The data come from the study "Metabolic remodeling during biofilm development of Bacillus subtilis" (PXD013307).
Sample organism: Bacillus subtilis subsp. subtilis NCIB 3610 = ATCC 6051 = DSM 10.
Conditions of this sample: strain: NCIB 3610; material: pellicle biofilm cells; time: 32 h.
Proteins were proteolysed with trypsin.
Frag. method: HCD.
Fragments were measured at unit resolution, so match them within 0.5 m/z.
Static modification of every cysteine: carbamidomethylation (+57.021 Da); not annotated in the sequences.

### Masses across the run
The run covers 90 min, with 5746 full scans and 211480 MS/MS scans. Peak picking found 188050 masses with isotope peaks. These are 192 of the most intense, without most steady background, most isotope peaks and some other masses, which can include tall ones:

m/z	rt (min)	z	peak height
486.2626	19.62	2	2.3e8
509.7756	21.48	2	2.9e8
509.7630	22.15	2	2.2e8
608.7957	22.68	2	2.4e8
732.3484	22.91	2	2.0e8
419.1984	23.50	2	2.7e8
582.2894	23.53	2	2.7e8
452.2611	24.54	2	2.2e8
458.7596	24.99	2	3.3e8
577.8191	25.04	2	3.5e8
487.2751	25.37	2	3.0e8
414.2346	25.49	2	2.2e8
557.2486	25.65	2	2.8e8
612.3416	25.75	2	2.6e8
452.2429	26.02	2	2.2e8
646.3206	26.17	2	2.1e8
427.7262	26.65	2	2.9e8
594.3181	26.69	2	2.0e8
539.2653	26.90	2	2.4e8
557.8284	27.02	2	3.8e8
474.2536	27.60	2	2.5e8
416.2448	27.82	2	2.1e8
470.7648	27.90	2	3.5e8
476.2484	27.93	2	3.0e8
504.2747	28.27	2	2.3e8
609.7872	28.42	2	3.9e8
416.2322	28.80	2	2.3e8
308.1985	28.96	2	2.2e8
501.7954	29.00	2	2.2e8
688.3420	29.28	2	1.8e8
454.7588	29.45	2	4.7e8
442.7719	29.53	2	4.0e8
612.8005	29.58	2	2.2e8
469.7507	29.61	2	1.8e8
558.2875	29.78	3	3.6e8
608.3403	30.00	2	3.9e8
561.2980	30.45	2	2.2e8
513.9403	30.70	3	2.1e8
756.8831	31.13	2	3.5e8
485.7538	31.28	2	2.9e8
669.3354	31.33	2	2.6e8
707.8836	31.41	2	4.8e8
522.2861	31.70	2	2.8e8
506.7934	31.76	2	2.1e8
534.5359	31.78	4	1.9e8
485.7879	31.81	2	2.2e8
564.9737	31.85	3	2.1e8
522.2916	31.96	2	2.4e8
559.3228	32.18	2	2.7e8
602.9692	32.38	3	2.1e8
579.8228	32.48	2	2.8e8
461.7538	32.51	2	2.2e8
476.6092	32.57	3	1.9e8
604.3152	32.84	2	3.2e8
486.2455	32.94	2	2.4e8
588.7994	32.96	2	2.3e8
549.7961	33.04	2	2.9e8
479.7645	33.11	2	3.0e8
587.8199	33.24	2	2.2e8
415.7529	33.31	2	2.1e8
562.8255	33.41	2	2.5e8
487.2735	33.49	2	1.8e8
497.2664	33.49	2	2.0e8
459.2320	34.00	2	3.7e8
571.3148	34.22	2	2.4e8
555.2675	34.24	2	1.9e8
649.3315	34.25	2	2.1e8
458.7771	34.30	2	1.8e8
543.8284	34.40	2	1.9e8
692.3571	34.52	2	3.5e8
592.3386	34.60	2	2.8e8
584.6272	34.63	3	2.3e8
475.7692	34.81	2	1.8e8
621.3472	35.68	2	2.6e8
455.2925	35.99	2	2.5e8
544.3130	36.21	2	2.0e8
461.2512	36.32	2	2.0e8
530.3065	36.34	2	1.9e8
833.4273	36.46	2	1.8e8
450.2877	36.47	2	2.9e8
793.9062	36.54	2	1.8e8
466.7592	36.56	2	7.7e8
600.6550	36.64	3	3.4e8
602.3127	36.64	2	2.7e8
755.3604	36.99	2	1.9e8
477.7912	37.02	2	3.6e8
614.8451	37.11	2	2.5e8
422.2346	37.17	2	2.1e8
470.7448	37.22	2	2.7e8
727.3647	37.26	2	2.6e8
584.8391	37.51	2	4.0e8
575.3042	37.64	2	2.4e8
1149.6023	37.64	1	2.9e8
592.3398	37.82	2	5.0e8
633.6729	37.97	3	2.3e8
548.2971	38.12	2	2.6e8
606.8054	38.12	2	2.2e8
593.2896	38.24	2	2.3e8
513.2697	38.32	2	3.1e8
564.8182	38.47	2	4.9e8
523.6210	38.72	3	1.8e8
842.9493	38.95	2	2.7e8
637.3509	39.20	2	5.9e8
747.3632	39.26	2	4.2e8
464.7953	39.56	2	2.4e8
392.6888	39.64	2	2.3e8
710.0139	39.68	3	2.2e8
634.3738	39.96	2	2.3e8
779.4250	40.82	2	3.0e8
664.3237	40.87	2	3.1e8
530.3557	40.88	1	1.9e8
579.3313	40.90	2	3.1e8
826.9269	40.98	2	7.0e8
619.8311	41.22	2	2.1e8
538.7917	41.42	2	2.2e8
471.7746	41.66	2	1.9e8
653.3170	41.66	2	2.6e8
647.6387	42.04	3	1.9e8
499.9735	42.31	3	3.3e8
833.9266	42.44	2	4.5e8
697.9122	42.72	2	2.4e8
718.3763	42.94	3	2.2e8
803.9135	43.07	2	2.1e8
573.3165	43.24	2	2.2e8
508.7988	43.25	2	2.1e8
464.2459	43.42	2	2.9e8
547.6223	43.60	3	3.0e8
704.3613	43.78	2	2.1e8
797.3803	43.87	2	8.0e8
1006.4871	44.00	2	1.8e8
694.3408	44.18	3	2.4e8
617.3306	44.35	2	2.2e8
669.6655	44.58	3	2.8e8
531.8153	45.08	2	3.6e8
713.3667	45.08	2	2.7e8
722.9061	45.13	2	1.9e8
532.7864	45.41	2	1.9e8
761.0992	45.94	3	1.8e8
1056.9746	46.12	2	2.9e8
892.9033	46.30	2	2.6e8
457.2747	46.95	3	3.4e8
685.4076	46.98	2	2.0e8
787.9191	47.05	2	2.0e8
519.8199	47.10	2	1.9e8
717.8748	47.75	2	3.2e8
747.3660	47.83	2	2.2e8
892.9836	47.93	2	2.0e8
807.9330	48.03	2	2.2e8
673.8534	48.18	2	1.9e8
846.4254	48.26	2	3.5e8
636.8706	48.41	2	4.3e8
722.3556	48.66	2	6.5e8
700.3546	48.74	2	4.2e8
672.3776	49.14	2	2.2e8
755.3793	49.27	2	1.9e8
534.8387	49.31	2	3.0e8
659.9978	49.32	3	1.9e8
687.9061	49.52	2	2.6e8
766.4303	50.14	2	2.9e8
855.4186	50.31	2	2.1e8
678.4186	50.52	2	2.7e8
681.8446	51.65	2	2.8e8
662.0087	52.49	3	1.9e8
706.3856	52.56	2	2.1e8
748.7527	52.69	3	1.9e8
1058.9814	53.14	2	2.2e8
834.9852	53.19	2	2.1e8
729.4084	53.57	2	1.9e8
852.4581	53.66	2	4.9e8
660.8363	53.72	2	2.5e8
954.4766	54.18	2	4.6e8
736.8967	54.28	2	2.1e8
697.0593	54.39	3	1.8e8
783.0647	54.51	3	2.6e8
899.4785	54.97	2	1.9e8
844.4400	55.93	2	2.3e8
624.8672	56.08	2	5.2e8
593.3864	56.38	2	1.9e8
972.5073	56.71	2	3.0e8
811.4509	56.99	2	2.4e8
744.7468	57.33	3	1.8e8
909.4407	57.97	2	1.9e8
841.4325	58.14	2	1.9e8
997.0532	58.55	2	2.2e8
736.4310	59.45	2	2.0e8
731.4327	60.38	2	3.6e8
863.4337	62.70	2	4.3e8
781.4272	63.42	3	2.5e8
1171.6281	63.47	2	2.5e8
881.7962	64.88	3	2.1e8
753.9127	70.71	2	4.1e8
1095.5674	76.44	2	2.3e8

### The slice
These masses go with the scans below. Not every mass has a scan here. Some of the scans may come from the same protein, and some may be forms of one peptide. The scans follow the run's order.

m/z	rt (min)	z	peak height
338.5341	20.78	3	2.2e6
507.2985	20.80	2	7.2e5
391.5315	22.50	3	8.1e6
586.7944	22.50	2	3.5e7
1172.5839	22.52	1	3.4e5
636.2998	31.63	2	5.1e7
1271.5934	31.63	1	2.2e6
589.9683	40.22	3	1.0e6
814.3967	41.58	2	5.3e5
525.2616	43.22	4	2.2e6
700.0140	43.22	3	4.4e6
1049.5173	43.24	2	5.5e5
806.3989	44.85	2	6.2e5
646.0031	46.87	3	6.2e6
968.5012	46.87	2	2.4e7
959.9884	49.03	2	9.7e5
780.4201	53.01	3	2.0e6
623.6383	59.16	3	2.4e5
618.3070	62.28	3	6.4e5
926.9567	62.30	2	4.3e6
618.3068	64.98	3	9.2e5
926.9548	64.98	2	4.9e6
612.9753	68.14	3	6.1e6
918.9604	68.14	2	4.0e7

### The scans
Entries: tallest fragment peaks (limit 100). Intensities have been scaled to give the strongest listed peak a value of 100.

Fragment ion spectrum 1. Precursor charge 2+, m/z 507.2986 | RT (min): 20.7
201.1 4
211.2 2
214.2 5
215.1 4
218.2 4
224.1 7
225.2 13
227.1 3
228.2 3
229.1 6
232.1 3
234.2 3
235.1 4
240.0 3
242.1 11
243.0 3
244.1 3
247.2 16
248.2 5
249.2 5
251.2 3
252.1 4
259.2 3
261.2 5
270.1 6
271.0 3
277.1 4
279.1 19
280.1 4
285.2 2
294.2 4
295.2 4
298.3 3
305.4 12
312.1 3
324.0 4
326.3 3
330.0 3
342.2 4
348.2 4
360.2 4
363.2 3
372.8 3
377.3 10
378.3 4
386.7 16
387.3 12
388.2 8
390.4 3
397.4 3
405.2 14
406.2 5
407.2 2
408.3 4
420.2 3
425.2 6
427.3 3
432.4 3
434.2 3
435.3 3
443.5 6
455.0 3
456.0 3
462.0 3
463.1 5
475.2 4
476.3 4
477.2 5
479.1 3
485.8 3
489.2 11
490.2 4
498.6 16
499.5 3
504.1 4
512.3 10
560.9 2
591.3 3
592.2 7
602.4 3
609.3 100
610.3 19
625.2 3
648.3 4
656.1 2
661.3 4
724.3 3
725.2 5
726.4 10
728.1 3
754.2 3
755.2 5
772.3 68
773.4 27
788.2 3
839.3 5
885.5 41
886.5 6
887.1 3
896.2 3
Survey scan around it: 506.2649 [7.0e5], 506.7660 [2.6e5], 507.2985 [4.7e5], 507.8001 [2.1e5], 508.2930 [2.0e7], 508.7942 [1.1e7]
Best match: KLYPSIHR, high
Source protein: Glucose-6-phosphate 1-dehydrogenase (zwf, P54547)
Peak assignments:
214.2,a2
224.1,b2-H2O
225.2,b2-NH3
242.1,b2
305.4,y5 2+
312.1,y2
377.3,a3
386.7,y6 2+
405.2,b3
425.2,y3
498.6,p-H2O 2+
512.3,y4
591.3,y5-H2O
609.3,y5
610.3,y5 isotope
772.3,y6
773.4,y6 isotope
885.5,y7
886.5,y7 isotope

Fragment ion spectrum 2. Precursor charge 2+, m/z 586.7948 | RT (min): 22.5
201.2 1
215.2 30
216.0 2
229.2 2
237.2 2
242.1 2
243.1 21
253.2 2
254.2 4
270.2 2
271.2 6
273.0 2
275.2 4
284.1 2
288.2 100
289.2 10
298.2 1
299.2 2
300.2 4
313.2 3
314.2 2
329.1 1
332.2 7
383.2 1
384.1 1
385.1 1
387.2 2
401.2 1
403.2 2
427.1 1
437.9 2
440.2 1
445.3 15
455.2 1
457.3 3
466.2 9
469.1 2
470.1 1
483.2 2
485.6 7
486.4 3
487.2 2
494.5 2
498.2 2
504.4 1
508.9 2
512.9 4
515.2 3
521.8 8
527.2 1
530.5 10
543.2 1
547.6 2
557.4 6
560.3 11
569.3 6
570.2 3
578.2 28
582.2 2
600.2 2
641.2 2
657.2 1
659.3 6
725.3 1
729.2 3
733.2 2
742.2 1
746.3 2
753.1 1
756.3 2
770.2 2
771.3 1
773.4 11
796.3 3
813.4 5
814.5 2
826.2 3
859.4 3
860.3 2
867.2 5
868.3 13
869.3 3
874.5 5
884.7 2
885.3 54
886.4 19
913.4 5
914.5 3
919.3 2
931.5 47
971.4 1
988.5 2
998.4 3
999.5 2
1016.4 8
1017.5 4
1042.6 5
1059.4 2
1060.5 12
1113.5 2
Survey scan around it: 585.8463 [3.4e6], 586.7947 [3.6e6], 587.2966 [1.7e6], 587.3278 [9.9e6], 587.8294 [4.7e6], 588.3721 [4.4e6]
Best match: RPWSNEDLR, high
Source protein: Glucose-6-phosphate 1-dehydrogenase (zwf, P54547)
Peak assignments:
237.2,b2-NH3
254.2,b2
271.2,y2-NH3
288.2,y2
403.2,y3
515.2,y4-NH3
641.2,b5
733.2,y6
770.2,b6
771.3,b6 isotope
867.2,b7-H2O
868.3,b7-NH3
869.3,b7-NH3 isotope
885.3,b7
886.4,b7 isotope
919.3,y7
1016.4,y8
1017.5,y8 isotope

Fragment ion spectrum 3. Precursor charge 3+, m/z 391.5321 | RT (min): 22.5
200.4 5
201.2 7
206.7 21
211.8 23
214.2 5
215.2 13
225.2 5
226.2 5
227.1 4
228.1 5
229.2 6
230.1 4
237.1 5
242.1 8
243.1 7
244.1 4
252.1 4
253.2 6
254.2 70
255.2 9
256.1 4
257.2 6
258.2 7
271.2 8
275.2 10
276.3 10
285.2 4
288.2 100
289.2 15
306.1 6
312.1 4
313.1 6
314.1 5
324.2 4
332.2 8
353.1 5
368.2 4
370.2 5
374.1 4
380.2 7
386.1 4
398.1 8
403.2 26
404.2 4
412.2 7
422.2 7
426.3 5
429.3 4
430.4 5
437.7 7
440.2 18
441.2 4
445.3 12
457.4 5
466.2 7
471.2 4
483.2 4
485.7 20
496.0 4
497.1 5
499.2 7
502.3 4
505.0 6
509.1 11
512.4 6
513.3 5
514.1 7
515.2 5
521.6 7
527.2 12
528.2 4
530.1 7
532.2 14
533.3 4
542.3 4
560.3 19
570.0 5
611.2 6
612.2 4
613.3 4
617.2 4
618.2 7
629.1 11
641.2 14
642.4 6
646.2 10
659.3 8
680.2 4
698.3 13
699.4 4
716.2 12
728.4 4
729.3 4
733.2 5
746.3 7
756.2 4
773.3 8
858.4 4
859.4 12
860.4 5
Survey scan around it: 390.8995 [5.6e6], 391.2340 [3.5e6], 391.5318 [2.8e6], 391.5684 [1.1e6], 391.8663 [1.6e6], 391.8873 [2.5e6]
The same neutral mass as scan 2, at another charge and at about the same time. Shared peaks include scan 2's b2, b5, y2, y3 and y6.
Best match: RPWSNEDLR, high
Source protein: Glucose-6-phosphate 1-dehydrogenase (zwf, P54547)
Peak assignments:
254.2,b2
271.2,y2-NH3
288.2,y2
403.2,y3
404.2,y3 isotope
412.2,a3
422.2,b3-H2O
440.2,b3
441.2,b3 isotope
509.1,y8 2+ or b4-H2O
527.2,b4
528.2,b4 isotope
532.2,y4
533.3,y4 isotope
641.2,b5
642.4,b5 isotope
646.2,y5
716.2,y6-NH3
733.2,y6

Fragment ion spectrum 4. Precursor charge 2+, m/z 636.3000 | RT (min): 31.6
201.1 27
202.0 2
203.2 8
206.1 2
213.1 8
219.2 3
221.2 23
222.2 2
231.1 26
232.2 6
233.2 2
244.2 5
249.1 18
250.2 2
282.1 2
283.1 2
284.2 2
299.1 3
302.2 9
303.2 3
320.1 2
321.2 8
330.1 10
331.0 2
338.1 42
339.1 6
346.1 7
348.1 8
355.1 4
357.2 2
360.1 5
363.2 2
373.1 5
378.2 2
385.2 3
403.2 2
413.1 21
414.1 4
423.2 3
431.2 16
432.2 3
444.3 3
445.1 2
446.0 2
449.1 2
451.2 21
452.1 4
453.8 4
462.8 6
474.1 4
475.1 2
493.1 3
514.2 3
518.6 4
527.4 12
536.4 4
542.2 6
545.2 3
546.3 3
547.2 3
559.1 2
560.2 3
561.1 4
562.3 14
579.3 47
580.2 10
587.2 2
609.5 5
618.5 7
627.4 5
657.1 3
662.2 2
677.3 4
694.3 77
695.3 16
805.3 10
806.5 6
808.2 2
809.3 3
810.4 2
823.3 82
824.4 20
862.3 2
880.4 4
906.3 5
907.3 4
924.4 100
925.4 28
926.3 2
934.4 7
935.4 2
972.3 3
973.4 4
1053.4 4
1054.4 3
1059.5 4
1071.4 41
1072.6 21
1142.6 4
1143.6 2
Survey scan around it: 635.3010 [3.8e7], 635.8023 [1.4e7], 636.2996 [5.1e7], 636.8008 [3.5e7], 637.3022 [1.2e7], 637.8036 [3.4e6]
Best match: EAFTEDQIYR, high
Source protein: Glucose-6-phosphate 1-dehydrogenase (zwf, P54547)
Peak assignments:
201.1,b2
321.2,y2-NH3
330.1,b3-H2O
338.1,y2
348.1,b3
431.2,b4-H2O
449.1,b4
451.2,y3
452.1,y3 isotope
527.4,y8-H2O 2+
560.2,b5-H2O
562.3,y4-NH3
579.3,y4
580.2,y4 isotope
677.3,y5-NH3
694.3,y5
695.3,y5 isotope
805.3,y6-H2O
823.3,y6
824.4,y6 isotope
924.4,y7
925.4,y7 isotope
934.4,b8
935.4,b8 isotope
1053.4,y8-H2O
1071.4,y8
1072.6,y8 isotope
1142.6,y9
1143.6,y9 isotope

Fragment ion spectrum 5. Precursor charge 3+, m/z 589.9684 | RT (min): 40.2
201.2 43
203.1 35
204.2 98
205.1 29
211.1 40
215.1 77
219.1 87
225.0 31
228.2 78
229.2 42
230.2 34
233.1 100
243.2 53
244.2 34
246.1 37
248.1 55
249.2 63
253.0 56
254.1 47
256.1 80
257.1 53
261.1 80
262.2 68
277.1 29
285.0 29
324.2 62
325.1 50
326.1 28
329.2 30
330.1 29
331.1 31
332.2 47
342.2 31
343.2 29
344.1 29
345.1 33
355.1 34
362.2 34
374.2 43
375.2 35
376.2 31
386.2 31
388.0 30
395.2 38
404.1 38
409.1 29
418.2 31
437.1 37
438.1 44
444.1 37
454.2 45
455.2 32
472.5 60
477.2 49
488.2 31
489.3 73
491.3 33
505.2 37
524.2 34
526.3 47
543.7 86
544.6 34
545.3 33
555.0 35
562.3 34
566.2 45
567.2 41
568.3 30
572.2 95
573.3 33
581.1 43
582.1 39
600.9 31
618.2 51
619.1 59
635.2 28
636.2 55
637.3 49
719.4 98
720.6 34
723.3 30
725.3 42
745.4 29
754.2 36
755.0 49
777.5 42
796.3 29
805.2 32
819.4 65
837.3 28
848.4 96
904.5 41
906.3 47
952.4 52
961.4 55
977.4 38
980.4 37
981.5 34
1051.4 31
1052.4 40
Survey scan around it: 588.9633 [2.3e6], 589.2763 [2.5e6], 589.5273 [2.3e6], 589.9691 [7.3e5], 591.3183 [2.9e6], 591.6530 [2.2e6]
Best match: MEATVNAAALAQMYKR, fairly high
Source protein: Probable phosphate butyryltransferase (yqiS, P54530)
Peak assignments:
233.1,a2
261.1,b2
332.2,b3
526.3,y9 2+
619.1,y11 2+
725.3,y5
745.4,y14-H2O 2+
796.3,y6
980.4,y8

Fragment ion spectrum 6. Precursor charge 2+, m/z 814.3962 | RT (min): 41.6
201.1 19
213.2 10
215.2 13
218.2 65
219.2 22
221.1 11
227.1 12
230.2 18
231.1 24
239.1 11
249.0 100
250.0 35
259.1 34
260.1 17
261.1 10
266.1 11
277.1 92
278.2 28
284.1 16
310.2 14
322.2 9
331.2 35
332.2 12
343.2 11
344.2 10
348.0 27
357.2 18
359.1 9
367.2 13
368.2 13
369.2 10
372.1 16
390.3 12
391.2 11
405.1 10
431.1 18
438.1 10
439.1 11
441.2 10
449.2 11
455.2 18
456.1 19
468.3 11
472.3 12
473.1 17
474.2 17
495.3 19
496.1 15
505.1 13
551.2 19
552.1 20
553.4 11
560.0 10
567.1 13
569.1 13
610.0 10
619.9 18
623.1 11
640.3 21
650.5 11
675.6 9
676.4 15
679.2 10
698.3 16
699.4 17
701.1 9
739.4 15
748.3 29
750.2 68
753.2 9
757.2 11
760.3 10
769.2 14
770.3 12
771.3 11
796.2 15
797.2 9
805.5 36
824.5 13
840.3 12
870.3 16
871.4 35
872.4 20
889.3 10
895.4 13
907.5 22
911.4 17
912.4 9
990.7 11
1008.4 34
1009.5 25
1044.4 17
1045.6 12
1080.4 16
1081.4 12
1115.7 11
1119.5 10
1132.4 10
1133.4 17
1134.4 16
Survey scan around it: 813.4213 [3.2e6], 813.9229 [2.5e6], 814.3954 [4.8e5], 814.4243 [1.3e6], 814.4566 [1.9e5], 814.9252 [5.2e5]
Best match: M(ox)EATVNAAALAQMYK, high
Source protein: Probable phosphate butyryltransferase (yqiS, P54530)
Peak assignments:
249.0,a2
259.1,b2-H2O
277.1,b2
310.2,y2
348.0,b3
431.1,b4-H2O
441.2,y3
449.2,b4
569.1,y4
640.3,y5
753.2,y6
805.5,p-H2O 2+
824.5,y7
895.4,y8
1080.4,y10
1081.4,y10 isotope

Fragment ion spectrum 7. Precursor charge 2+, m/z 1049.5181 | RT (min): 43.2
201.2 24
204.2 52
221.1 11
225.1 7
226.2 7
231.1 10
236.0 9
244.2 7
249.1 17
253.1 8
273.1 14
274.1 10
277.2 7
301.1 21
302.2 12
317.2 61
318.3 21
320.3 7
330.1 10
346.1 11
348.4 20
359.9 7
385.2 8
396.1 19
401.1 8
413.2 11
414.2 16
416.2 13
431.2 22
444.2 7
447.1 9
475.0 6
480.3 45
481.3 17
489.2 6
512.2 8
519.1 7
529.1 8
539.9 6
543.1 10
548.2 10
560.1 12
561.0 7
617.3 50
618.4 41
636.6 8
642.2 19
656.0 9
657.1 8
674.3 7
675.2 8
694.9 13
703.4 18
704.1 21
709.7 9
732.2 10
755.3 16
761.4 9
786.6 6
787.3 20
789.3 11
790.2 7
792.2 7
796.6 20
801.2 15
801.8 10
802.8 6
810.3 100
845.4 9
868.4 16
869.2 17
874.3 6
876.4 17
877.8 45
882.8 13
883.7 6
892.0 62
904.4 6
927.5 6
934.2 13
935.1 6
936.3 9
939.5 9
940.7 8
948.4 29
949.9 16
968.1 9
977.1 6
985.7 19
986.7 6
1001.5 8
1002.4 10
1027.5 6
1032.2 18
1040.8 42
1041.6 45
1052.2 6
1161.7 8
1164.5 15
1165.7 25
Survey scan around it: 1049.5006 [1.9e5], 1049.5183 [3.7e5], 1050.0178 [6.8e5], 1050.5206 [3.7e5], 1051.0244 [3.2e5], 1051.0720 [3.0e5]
Compared with scan 4, the neutral mass is about 826.44 Da heavier. Recurring here: scan 4's b2 and b3. Moved by the same mass: scan 4's y2 to 1164.5 (y9 here).
Best match: EAFTEDQIYRIDHYLGK, high
Source protein: Glucose-6-phosphate 1-dehydrogenase (zwf, P54547)
Peak assignments:
201.2,b2
204.2,y2
317.2,y3
320.3,a3
330.1,b3-H2O
348.4,b3
431.2,b4-H2O
480.3,y4
481.3,y4 isotope
617.3,y5
810.3,b13 2+
845.4,y7
1001.5,y8
1040.8,p-H2O 2+
1164.5,y9

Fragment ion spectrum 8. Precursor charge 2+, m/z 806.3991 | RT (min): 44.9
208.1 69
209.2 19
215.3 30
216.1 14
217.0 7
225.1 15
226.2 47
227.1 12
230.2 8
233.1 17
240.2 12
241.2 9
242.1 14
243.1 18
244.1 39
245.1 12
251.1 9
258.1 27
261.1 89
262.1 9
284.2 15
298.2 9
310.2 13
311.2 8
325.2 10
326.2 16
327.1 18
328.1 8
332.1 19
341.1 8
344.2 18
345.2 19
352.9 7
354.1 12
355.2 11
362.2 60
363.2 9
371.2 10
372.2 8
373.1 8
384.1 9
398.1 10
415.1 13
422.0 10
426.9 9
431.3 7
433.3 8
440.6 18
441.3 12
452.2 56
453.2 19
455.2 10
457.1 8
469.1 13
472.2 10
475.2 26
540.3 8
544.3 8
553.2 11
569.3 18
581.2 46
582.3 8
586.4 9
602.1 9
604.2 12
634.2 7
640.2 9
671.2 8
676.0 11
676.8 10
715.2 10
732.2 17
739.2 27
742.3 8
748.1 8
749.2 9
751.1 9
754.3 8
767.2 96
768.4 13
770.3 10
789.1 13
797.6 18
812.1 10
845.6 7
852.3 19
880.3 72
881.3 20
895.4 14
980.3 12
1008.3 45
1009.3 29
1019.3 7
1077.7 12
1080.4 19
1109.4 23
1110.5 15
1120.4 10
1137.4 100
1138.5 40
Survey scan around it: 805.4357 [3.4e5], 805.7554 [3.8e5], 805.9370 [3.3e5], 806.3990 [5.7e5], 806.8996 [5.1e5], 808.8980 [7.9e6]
Relative to scan 6, the neutral mass is about 15.99 Da lighter. Recurring here: that scan's y2, y3, y4, y5, y8 and y10. Shifted by that mass: scan 6's b2 to 261.1, b3 to 332.1, b4 to 433.3.
Best match: MEATVNAAALAQMYK, fairly high
Source protein: Probable phosphate butyryltransferase (yqiS, P54530)
Peak assignments:
233.1,a2
243.1,b2-H2O
261.1,b2
310.2,y2
332.1,b3
415.1,b4-H2O
433.3,b4
441.3,y3
569.3,y4
640.2,y5
770.3,b8-H2O
797.6,p-H2O 2+
895.4,y8
1080.4,y10

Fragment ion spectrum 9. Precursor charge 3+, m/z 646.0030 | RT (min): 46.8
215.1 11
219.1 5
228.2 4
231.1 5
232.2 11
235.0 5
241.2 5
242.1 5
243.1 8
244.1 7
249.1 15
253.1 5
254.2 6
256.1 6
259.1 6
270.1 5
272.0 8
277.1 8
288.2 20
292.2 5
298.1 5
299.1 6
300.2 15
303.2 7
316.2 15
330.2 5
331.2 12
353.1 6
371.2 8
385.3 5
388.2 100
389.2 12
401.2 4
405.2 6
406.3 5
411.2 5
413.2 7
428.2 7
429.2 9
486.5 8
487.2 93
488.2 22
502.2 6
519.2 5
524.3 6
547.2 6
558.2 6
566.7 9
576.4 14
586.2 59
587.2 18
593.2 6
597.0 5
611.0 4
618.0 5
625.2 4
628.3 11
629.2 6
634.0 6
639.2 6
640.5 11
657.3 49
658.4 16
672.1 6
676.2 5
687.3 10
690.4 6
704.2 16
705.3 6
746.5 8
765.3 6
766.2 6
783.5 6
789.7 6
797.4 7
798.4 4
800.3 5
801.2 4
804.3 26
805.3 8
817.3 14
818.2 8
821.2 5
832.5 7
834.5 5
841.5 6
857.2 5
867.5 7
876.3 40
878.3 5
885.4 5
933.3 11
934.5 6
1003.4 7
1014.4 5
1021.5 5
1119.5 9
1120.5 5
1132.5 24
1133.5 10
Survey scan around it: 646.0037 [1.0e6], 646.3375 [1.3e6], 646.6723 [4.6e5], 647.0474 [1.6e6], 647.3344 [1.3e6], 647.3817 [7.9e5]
Best match: LYQNGQIGEEFAVVGVGR, high
Source protein: Glucose-6-phosphate 1-dehydrogenase (zwf, P54547)
Peak assignments:
215.1,y2-NH3
232.2,y2
249.1,a2
277.1,b2
331.2,y3
388.2,y4
389.2,y4 isotope
405.2,b3
487.2,y5
488.2,y5 isotope
519.2,b4
566.7,b10 2+
576.4,b5
586.2,y6
587.2,y6 isotope
657.3,y7
658.4,y7 isotope
687.3,b6-NH3
704.2,b6
705.3,b6 isotope
804.3,y8
805.3,y8 isotope
817.3,b7
818.2,b7 isotope
933.3,y9
934.5,y9 isotope
1003.4,b9
1119.5,y11
1120.5,y11 isotope
1132.5,b10
1133.5,b10 isotope

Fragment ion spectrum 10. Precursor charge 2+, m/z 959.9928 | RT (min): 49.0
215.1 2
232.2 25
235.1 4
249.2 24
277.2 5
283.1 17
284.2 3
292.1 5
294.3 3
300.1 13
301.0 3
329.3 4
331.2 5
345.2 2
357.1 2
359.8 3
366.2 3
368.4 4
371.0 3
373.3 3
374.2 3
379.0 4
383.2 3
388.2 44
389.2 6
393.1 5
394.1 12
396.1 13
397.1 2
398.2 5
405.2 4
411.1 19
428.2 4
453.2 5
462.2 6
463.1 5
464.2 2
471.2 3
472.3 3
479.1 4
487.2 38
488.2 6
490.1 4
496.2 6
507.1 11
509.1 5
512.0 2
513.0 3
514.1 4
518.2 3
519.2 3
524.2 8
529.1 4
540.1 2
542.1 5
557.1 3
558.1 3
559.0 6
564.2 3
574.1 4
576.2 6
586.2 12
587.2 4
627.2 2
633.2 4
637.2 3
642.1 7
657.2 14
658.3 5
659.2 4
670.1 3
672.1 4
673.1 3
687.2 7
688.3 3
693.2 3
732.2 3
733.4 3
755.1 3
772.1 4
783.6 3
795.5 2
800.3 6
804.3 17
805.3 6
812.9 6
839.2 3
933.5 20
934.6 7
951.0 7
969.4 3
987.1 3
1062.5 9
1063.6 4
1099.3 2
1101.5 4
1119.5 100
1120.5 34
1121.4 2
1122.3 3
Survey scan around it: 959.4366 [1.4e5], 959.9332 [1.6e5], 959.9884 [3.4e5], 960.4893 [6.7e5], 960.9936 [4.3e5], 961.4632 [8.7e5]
Best match: unidentified

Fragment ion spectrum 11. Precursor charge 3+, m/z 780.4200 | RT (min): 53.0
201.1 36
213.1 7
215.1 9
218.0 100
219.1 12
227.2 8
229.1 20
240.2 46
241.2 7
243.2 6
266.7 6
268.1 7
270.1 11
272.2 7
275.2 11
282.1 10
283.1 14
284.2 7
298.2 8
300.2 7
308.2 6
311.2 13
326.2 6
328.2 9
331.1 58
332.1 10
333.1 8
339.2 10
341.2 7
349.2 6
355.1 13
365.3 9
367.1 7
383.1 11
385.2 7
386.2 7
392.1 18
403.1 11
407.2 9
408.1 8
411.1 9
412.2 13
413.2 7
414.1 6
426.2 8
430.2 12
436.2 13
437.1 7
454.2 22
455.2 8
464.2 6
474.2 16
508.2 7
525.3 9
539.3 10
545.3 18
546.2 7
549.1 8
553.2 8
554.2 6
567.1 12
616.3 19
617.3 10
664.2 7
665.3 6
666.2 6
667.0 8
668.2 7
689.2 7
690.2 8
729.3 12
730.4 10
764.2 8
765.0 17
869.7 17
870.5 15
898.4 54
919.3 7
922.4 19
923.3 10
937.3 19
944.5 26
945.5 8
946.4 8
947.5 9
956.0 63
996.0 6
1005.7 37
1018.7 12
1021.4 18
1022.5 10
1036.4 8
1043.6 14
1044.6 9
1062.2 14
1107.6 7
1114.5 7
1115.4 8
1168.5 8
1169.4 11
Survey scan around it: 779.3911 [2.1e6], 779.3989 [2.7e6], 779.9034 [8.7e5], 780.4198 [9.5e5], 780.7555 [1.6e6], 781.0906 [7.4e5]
Best match: GCIVDGPLALDNAVSQIAAAQKK, high
Source protein: Probable phosphate butyryltransferase (yqiS, P54530)
Peak assignments:
218.0,b2
275.2,y2
331.1,b3
365.3,y7 2+
386.2,y3-NH3
403.1,y3
412.2,b4-H2O
430.2,b4
474.2,y4
545.3,b5 or y5
616.3,y6
617.3,y6 isotope
729.3,y7 or y14 2+
869.7,y17 2+
898.4,y18 2+ or b18 2+
944.5,y9
945.5,y9 isotope
956.0,y19 2+
1043.6,y10
1044.6,y10 isotope

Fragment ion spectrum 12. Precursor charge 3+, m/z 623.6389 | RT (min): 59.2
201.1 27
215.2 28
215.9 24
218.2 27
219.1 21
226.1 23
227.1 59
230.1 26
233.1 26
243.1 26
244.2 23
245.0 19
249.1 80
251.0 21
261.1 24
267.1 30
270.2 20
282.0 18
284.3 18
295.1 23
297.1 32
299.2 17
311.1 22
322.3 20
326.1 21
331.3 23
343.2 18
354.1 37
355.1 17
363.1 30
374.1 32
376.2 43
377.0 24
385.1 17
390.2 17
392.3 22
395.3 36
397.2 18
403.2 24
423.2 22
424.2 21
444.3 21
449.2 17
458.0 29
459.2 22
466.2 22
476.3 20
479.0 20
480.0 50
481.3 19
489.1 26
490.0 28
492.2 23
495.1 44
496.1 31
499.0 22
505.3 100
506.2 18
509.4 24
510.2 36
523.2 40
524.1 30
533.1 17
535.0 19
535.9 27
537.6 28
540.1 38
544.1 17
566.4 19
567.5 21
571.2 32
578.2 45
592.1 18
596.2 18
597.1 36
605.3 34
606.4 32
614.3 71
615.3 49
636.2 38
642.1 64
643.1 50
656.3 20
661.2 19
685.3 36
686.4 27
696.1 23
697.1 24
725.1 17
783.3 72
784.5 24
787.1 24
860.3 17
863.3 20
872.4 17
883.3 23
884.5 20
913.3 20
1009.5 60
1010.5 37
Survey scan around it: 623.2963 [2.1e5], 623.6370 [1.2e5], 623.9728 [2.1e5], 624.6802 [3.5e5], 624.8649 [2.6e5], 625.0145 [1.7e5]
Best match: M(ox)FYLAM(ox)APEFFGTIAK, high
Source protein: Glucose-6-phosphate 1-dehydrogenase (zwf, P54547)
Peak assignments:
218.2,y2
267.1,a2
295.1,b2
331.3,y3
458.0,b3
489.1,y5
505.3,y9 2+
571.2,b4
614.3,y11 2+
636.2,y6
642.1,b5
783.3,y7
784.5,y7 isotope
860.3,b7
1009.5,y9
1010.5,y9 isotope

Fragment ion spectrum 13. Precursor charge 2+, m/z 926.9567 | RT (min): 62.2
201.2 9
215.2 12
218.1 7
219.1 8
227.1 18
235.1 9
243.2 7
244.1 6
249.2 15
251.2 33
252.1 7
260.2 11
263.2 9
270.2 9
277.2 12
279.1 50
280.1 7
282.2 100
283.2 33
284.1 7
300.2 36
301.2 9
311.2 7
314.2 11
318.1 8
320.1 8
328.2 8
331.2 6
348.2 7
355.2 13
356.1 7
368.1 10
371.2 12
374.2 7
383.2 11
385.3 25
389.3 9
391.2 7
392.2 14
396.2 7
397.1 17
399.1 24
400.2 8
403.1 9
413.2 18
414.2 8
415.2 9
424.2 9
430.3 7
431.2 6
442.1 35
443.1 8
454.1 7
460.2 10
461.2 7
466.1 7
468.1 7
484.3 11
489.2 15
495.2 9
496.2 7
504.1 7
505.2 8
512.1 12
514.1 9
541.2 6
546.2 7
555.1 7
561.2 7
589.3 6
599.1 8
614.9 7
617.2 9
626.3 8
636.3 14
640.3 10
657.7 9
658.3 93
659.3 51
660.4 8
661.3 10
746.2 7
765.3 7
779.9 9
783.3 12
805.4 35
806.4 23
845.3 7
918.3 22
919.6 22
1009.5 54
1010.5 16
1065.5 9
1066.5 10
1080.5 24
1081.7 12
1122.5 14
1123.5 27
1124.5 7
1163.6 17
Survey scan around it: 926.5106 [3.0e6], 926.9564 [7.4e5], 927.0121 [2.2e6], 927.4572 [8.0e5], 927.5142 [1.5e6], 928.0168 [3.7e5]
Compared with scan 12, this peptide measures about 16.00 Da lighter. Shared peaks include scan 12's y2, y3, y5, y6, y7 and y9. Shifted by that mass: that scan's b2 to 279.1, b3 to 442.1, b4 to 555.1, b5 to 626.3.
Best match: MFYLAM(ox)APEFFGTIAK, high
Source protein: Glucose-6-phosphate 1-dehydrogenase (zwf, P54547)
Peak assignments:
218.1,y2
251.2,a2
279.1,b2
314.2,y3-NH3
331.2,y3
415.2,y4-NH3
424.2,b3-H2O
442.1,b3
443.1,b3 isotope
489.2,y5
555.1,b4
626.3,b5
636.3,y6
765.3,y7-H2O
783.3,y7
1009.5,y9
1010.5,y9 isotope
1080.5,y10
1081.7,y10 isotope

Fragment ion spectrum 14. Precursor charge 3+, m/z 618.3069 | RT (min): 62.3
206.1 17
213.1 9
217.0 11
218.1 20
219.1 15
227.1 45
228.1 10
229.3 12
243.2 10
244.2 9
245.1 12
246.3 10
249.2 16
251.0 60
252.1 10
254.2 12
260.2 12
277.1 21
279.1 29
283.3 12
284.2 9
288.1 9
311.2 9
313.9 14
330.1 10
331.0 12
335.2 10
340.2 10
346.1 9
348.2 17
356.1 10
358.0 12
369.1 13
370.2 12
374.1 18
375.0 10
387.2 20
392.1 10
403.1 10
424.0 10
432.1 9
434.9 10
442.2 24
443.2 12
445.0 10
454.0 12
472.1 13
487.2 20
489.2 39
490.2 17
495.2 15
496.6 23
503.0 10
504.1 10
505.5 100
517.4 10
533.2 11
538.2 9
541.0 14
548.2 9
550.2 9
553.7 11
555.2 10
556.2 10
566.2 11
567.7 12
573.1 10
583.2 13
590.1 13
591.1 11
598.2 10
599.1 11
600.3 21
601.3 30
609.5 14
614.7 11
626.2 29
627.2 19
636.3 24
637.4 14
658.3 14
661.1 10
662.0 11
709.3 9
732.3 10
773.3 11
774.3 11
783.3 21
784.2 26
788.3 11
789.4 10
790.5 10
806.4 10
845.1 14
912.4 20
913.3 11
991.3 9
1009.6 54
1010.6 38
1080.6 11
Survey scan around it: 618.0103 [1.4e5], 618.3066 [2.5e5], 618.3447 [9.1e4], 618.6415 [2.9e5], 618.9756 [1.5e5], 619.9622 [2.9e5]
The same neutral mass as scan 13, at another charge and at about the same time. Shared peaks include that scan's b4, b5, y2, y5, y6, y7, y9 and y10.
Best match: MFYLAM(ox)APEFFGTIAK, high
Source protein: Glucose-6-phosphate 1-dehydrogenase (zwf, P54547)
Peak assignments:
218.1,y2
251.0,a2
279.1,b2
432.1,y4
489.2,y5
490.2,y5 isotope
505.5,y9 2+
541.0,y10 2+
555.2,b4
626.2,b5
636.3,y6
773.3,b6
783.3,y7
912.4,y8
913.3,y8 isotope
1009.6,y9
1010.6,y9 isotope
1080.6,y10

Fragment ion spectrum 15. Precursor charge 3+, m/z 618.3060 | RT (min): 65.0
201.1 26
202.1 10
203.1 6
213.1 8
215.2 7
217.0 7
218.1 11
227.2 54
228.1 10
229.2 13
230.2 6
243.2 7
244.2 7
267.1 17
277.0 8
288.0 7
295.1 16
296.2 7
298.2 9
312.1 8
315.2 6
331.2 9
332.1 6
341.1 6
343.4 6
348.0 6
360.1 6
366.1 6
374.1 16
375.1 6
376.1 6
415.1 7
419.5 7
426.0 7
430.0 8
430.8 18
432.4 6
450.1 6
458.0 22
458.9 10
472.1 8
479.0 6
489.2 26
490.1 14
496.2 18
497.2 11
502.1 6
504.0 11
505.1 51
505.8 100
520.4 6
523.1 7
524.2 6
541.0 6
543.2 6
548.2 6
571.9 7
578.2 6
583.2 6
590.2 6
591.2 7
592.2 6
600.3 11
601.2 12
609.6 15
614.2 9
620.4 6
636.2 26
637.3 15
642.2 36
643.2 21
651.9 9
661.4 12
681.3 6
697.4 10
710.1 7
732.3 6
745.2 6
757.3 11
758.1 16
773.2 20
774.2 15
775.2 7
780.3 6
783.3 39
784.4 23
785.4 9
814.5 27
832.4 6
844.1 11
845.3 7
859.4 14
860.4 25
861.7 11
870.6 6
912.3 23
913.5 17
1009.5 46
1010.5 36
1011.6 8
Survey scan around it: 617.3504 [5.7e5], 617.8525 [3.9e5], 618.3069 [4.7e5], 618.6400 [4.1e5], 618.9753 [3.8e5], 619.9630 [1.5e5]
The same neutral mass as scan 13, at another charge, but 3 min later. A modification may sit on another residue here, which would move the fragments between the two sites. Recurring here: that scan's y2, y3, y5, y6, y7 and y9.
Best match: M(ox)FYLAMAPEFFGTIAK, fairly high
Source protein: Glucose-6-phosphate 1-dehydrogenase (zwf, P54547)
Peak assignments:
218.1,y2
277.0,b2-H2O
295.1,b2
331.2,y3
415.1,y4-NH3
430.0,a3
458.0,b3
489.2,y5
505.8,y9 2+
600.3,b10-H2O 2+
614.2,a5
636.2,y6
642.2,b5
773.2,b6
783.3,y7
784.4,y7 isotope
912.3,y8
913.5,y8 isotope
1009.5,y9
1010.5,y9 isotope

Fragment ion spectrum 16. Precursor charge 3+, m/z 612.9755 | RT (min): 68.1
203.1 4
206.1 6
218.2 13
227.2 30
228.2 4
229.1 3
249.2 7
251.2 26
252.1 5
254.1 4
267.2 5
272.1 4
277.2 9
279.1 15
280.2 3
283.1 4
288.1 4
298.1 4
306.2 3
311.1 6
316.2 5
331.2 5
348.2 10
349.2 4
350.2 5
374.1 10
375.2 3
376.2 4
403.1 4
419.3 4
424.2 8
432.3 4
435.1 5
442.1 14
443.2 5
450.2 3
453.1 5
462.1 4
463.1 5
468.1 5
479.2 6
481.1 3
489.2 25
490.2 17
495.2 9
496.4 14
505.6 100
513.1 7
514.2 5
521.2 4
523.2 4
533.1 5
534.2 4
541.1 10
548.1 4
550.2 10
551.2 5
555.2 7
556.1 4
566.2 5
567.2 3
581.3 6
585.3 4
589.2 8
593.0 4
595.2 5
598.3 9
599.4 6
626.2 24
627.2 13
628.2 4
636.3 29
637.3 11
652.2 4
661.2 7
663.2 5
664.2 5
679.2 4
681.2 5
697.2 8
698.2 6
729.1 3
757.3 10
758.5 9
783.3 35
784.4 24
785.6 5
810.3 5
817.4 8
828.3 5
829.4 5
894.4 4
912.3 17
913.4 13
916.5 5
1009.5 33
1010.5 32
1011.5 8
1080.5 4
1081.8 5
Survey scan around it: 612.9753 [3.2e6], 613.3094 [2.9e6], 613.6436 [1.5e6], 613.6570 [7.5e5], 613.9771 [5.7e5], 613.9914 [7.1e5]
Against scan 15, the neutral mass is about 15.99 Da lighter. The peaks in common include that scan's y2, y3, y5, y6, y7, y8, y9 and y9 2+. Moved by the same mass: that scan's b2 to 279.1, b3 to 442.1, b5 to 626.2, b6 to 757.3.
Best match: MFYLAMAPEFFGTIAK, high
Source protein: Glucose-6-phosphate 1-dehydrogenase (zwf, P54547)
Peak assignments:
218.2,y2
279.1,b2
331.2,y3
432.3,y4
442.1,b3
443.2,b3 isotope
489.2,y5
496.4,y9-H2O 2+
505.6,y9 2+
541.1,y10 2+
555.2,b4
598.3,a5
626.2,b5
627.2,b5 isotope
636.3,y6
637.3,y6 isotope
757.3,b6
783.3,y7
828.3,b7
912.3,y8
1009.5,y9
1080.5,y10

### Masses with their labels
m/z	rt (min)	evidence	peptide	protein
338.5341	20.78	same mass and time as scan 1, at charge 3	KLYPSIHR	zwf
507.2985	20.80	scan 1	KLYPSIHR	zwf
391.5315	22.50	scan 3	RPWSNEDLR	zwf
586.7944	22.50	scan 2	RPWSNEDLR	zwf
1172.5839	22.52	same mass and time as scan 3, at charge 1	RPWSNEDLR	zwf
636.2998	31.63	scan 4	EAFTEDQIYR	zwf
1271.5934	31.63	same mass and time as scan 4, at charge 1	EAFTEDQIYR	zwf
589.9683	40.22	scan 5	MEATVNAAALAQMYKR	yqiS
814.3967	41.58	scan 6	M(ox)EATVNAAALAQMYK	yqiS
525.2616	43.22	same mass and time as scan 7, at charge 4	EAFTEDQIYRIDHYLGK	zwf
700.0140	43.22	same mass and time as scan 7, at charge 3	EAFTEDQIYRIDHYLGK	zwf
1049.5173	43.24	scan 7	EAFTEDQIYRIDHYLGK	zwf
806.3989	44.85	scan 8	MEATVNAAALAQMYK	yqiS
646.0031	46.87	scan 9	LYQNGQIGEEFAVVGVGR	zwf
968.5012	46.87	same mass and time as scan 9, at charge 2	LYQNGQIGEEFAVVGVGR	zwf
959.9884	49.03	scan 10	no label	-
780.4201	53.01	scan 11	GCIVDGPLALDNAVSQIAAAQKK	yqiS
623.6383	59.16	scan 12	M(ox)FYLAM(ox)APEFFGTIAK	zwf
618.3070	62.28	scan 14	MFYLAM(ox)APEFFGTIAK	zwf
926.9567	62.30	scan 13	MFYLAM(ox)APEFFGTIAK	zwf
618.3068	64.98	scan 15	M(ox)FYLAMAPEFFGTIAK	zwf
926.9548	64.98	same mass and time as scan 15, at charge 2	M(ox)FYLAMAPEFFGTIAK	zwf
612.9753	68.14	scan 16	MFYLAMAPEFFGTIAK	zwf
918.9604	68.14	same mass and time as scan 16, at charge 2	MFYLAMAPEFFGTIAK	zwf

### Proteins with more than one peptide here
- Scans 1, 2, 3, 4, 7, 9, 12, 13, 14, 15 and 16: 6 peptides of Glucose-6-phosphate 1-dehydrogenase (zwf, P54547). These scans cover residues 24-58, 114-129 and 167-183 of its 489 residues.
- Scans 5, 6, 8 and 11: 3 peptides of Probable phosphate butyryltransferase (yqiS, P54530). These scans cover residues 183-198 and 203-225 of its 299 residues.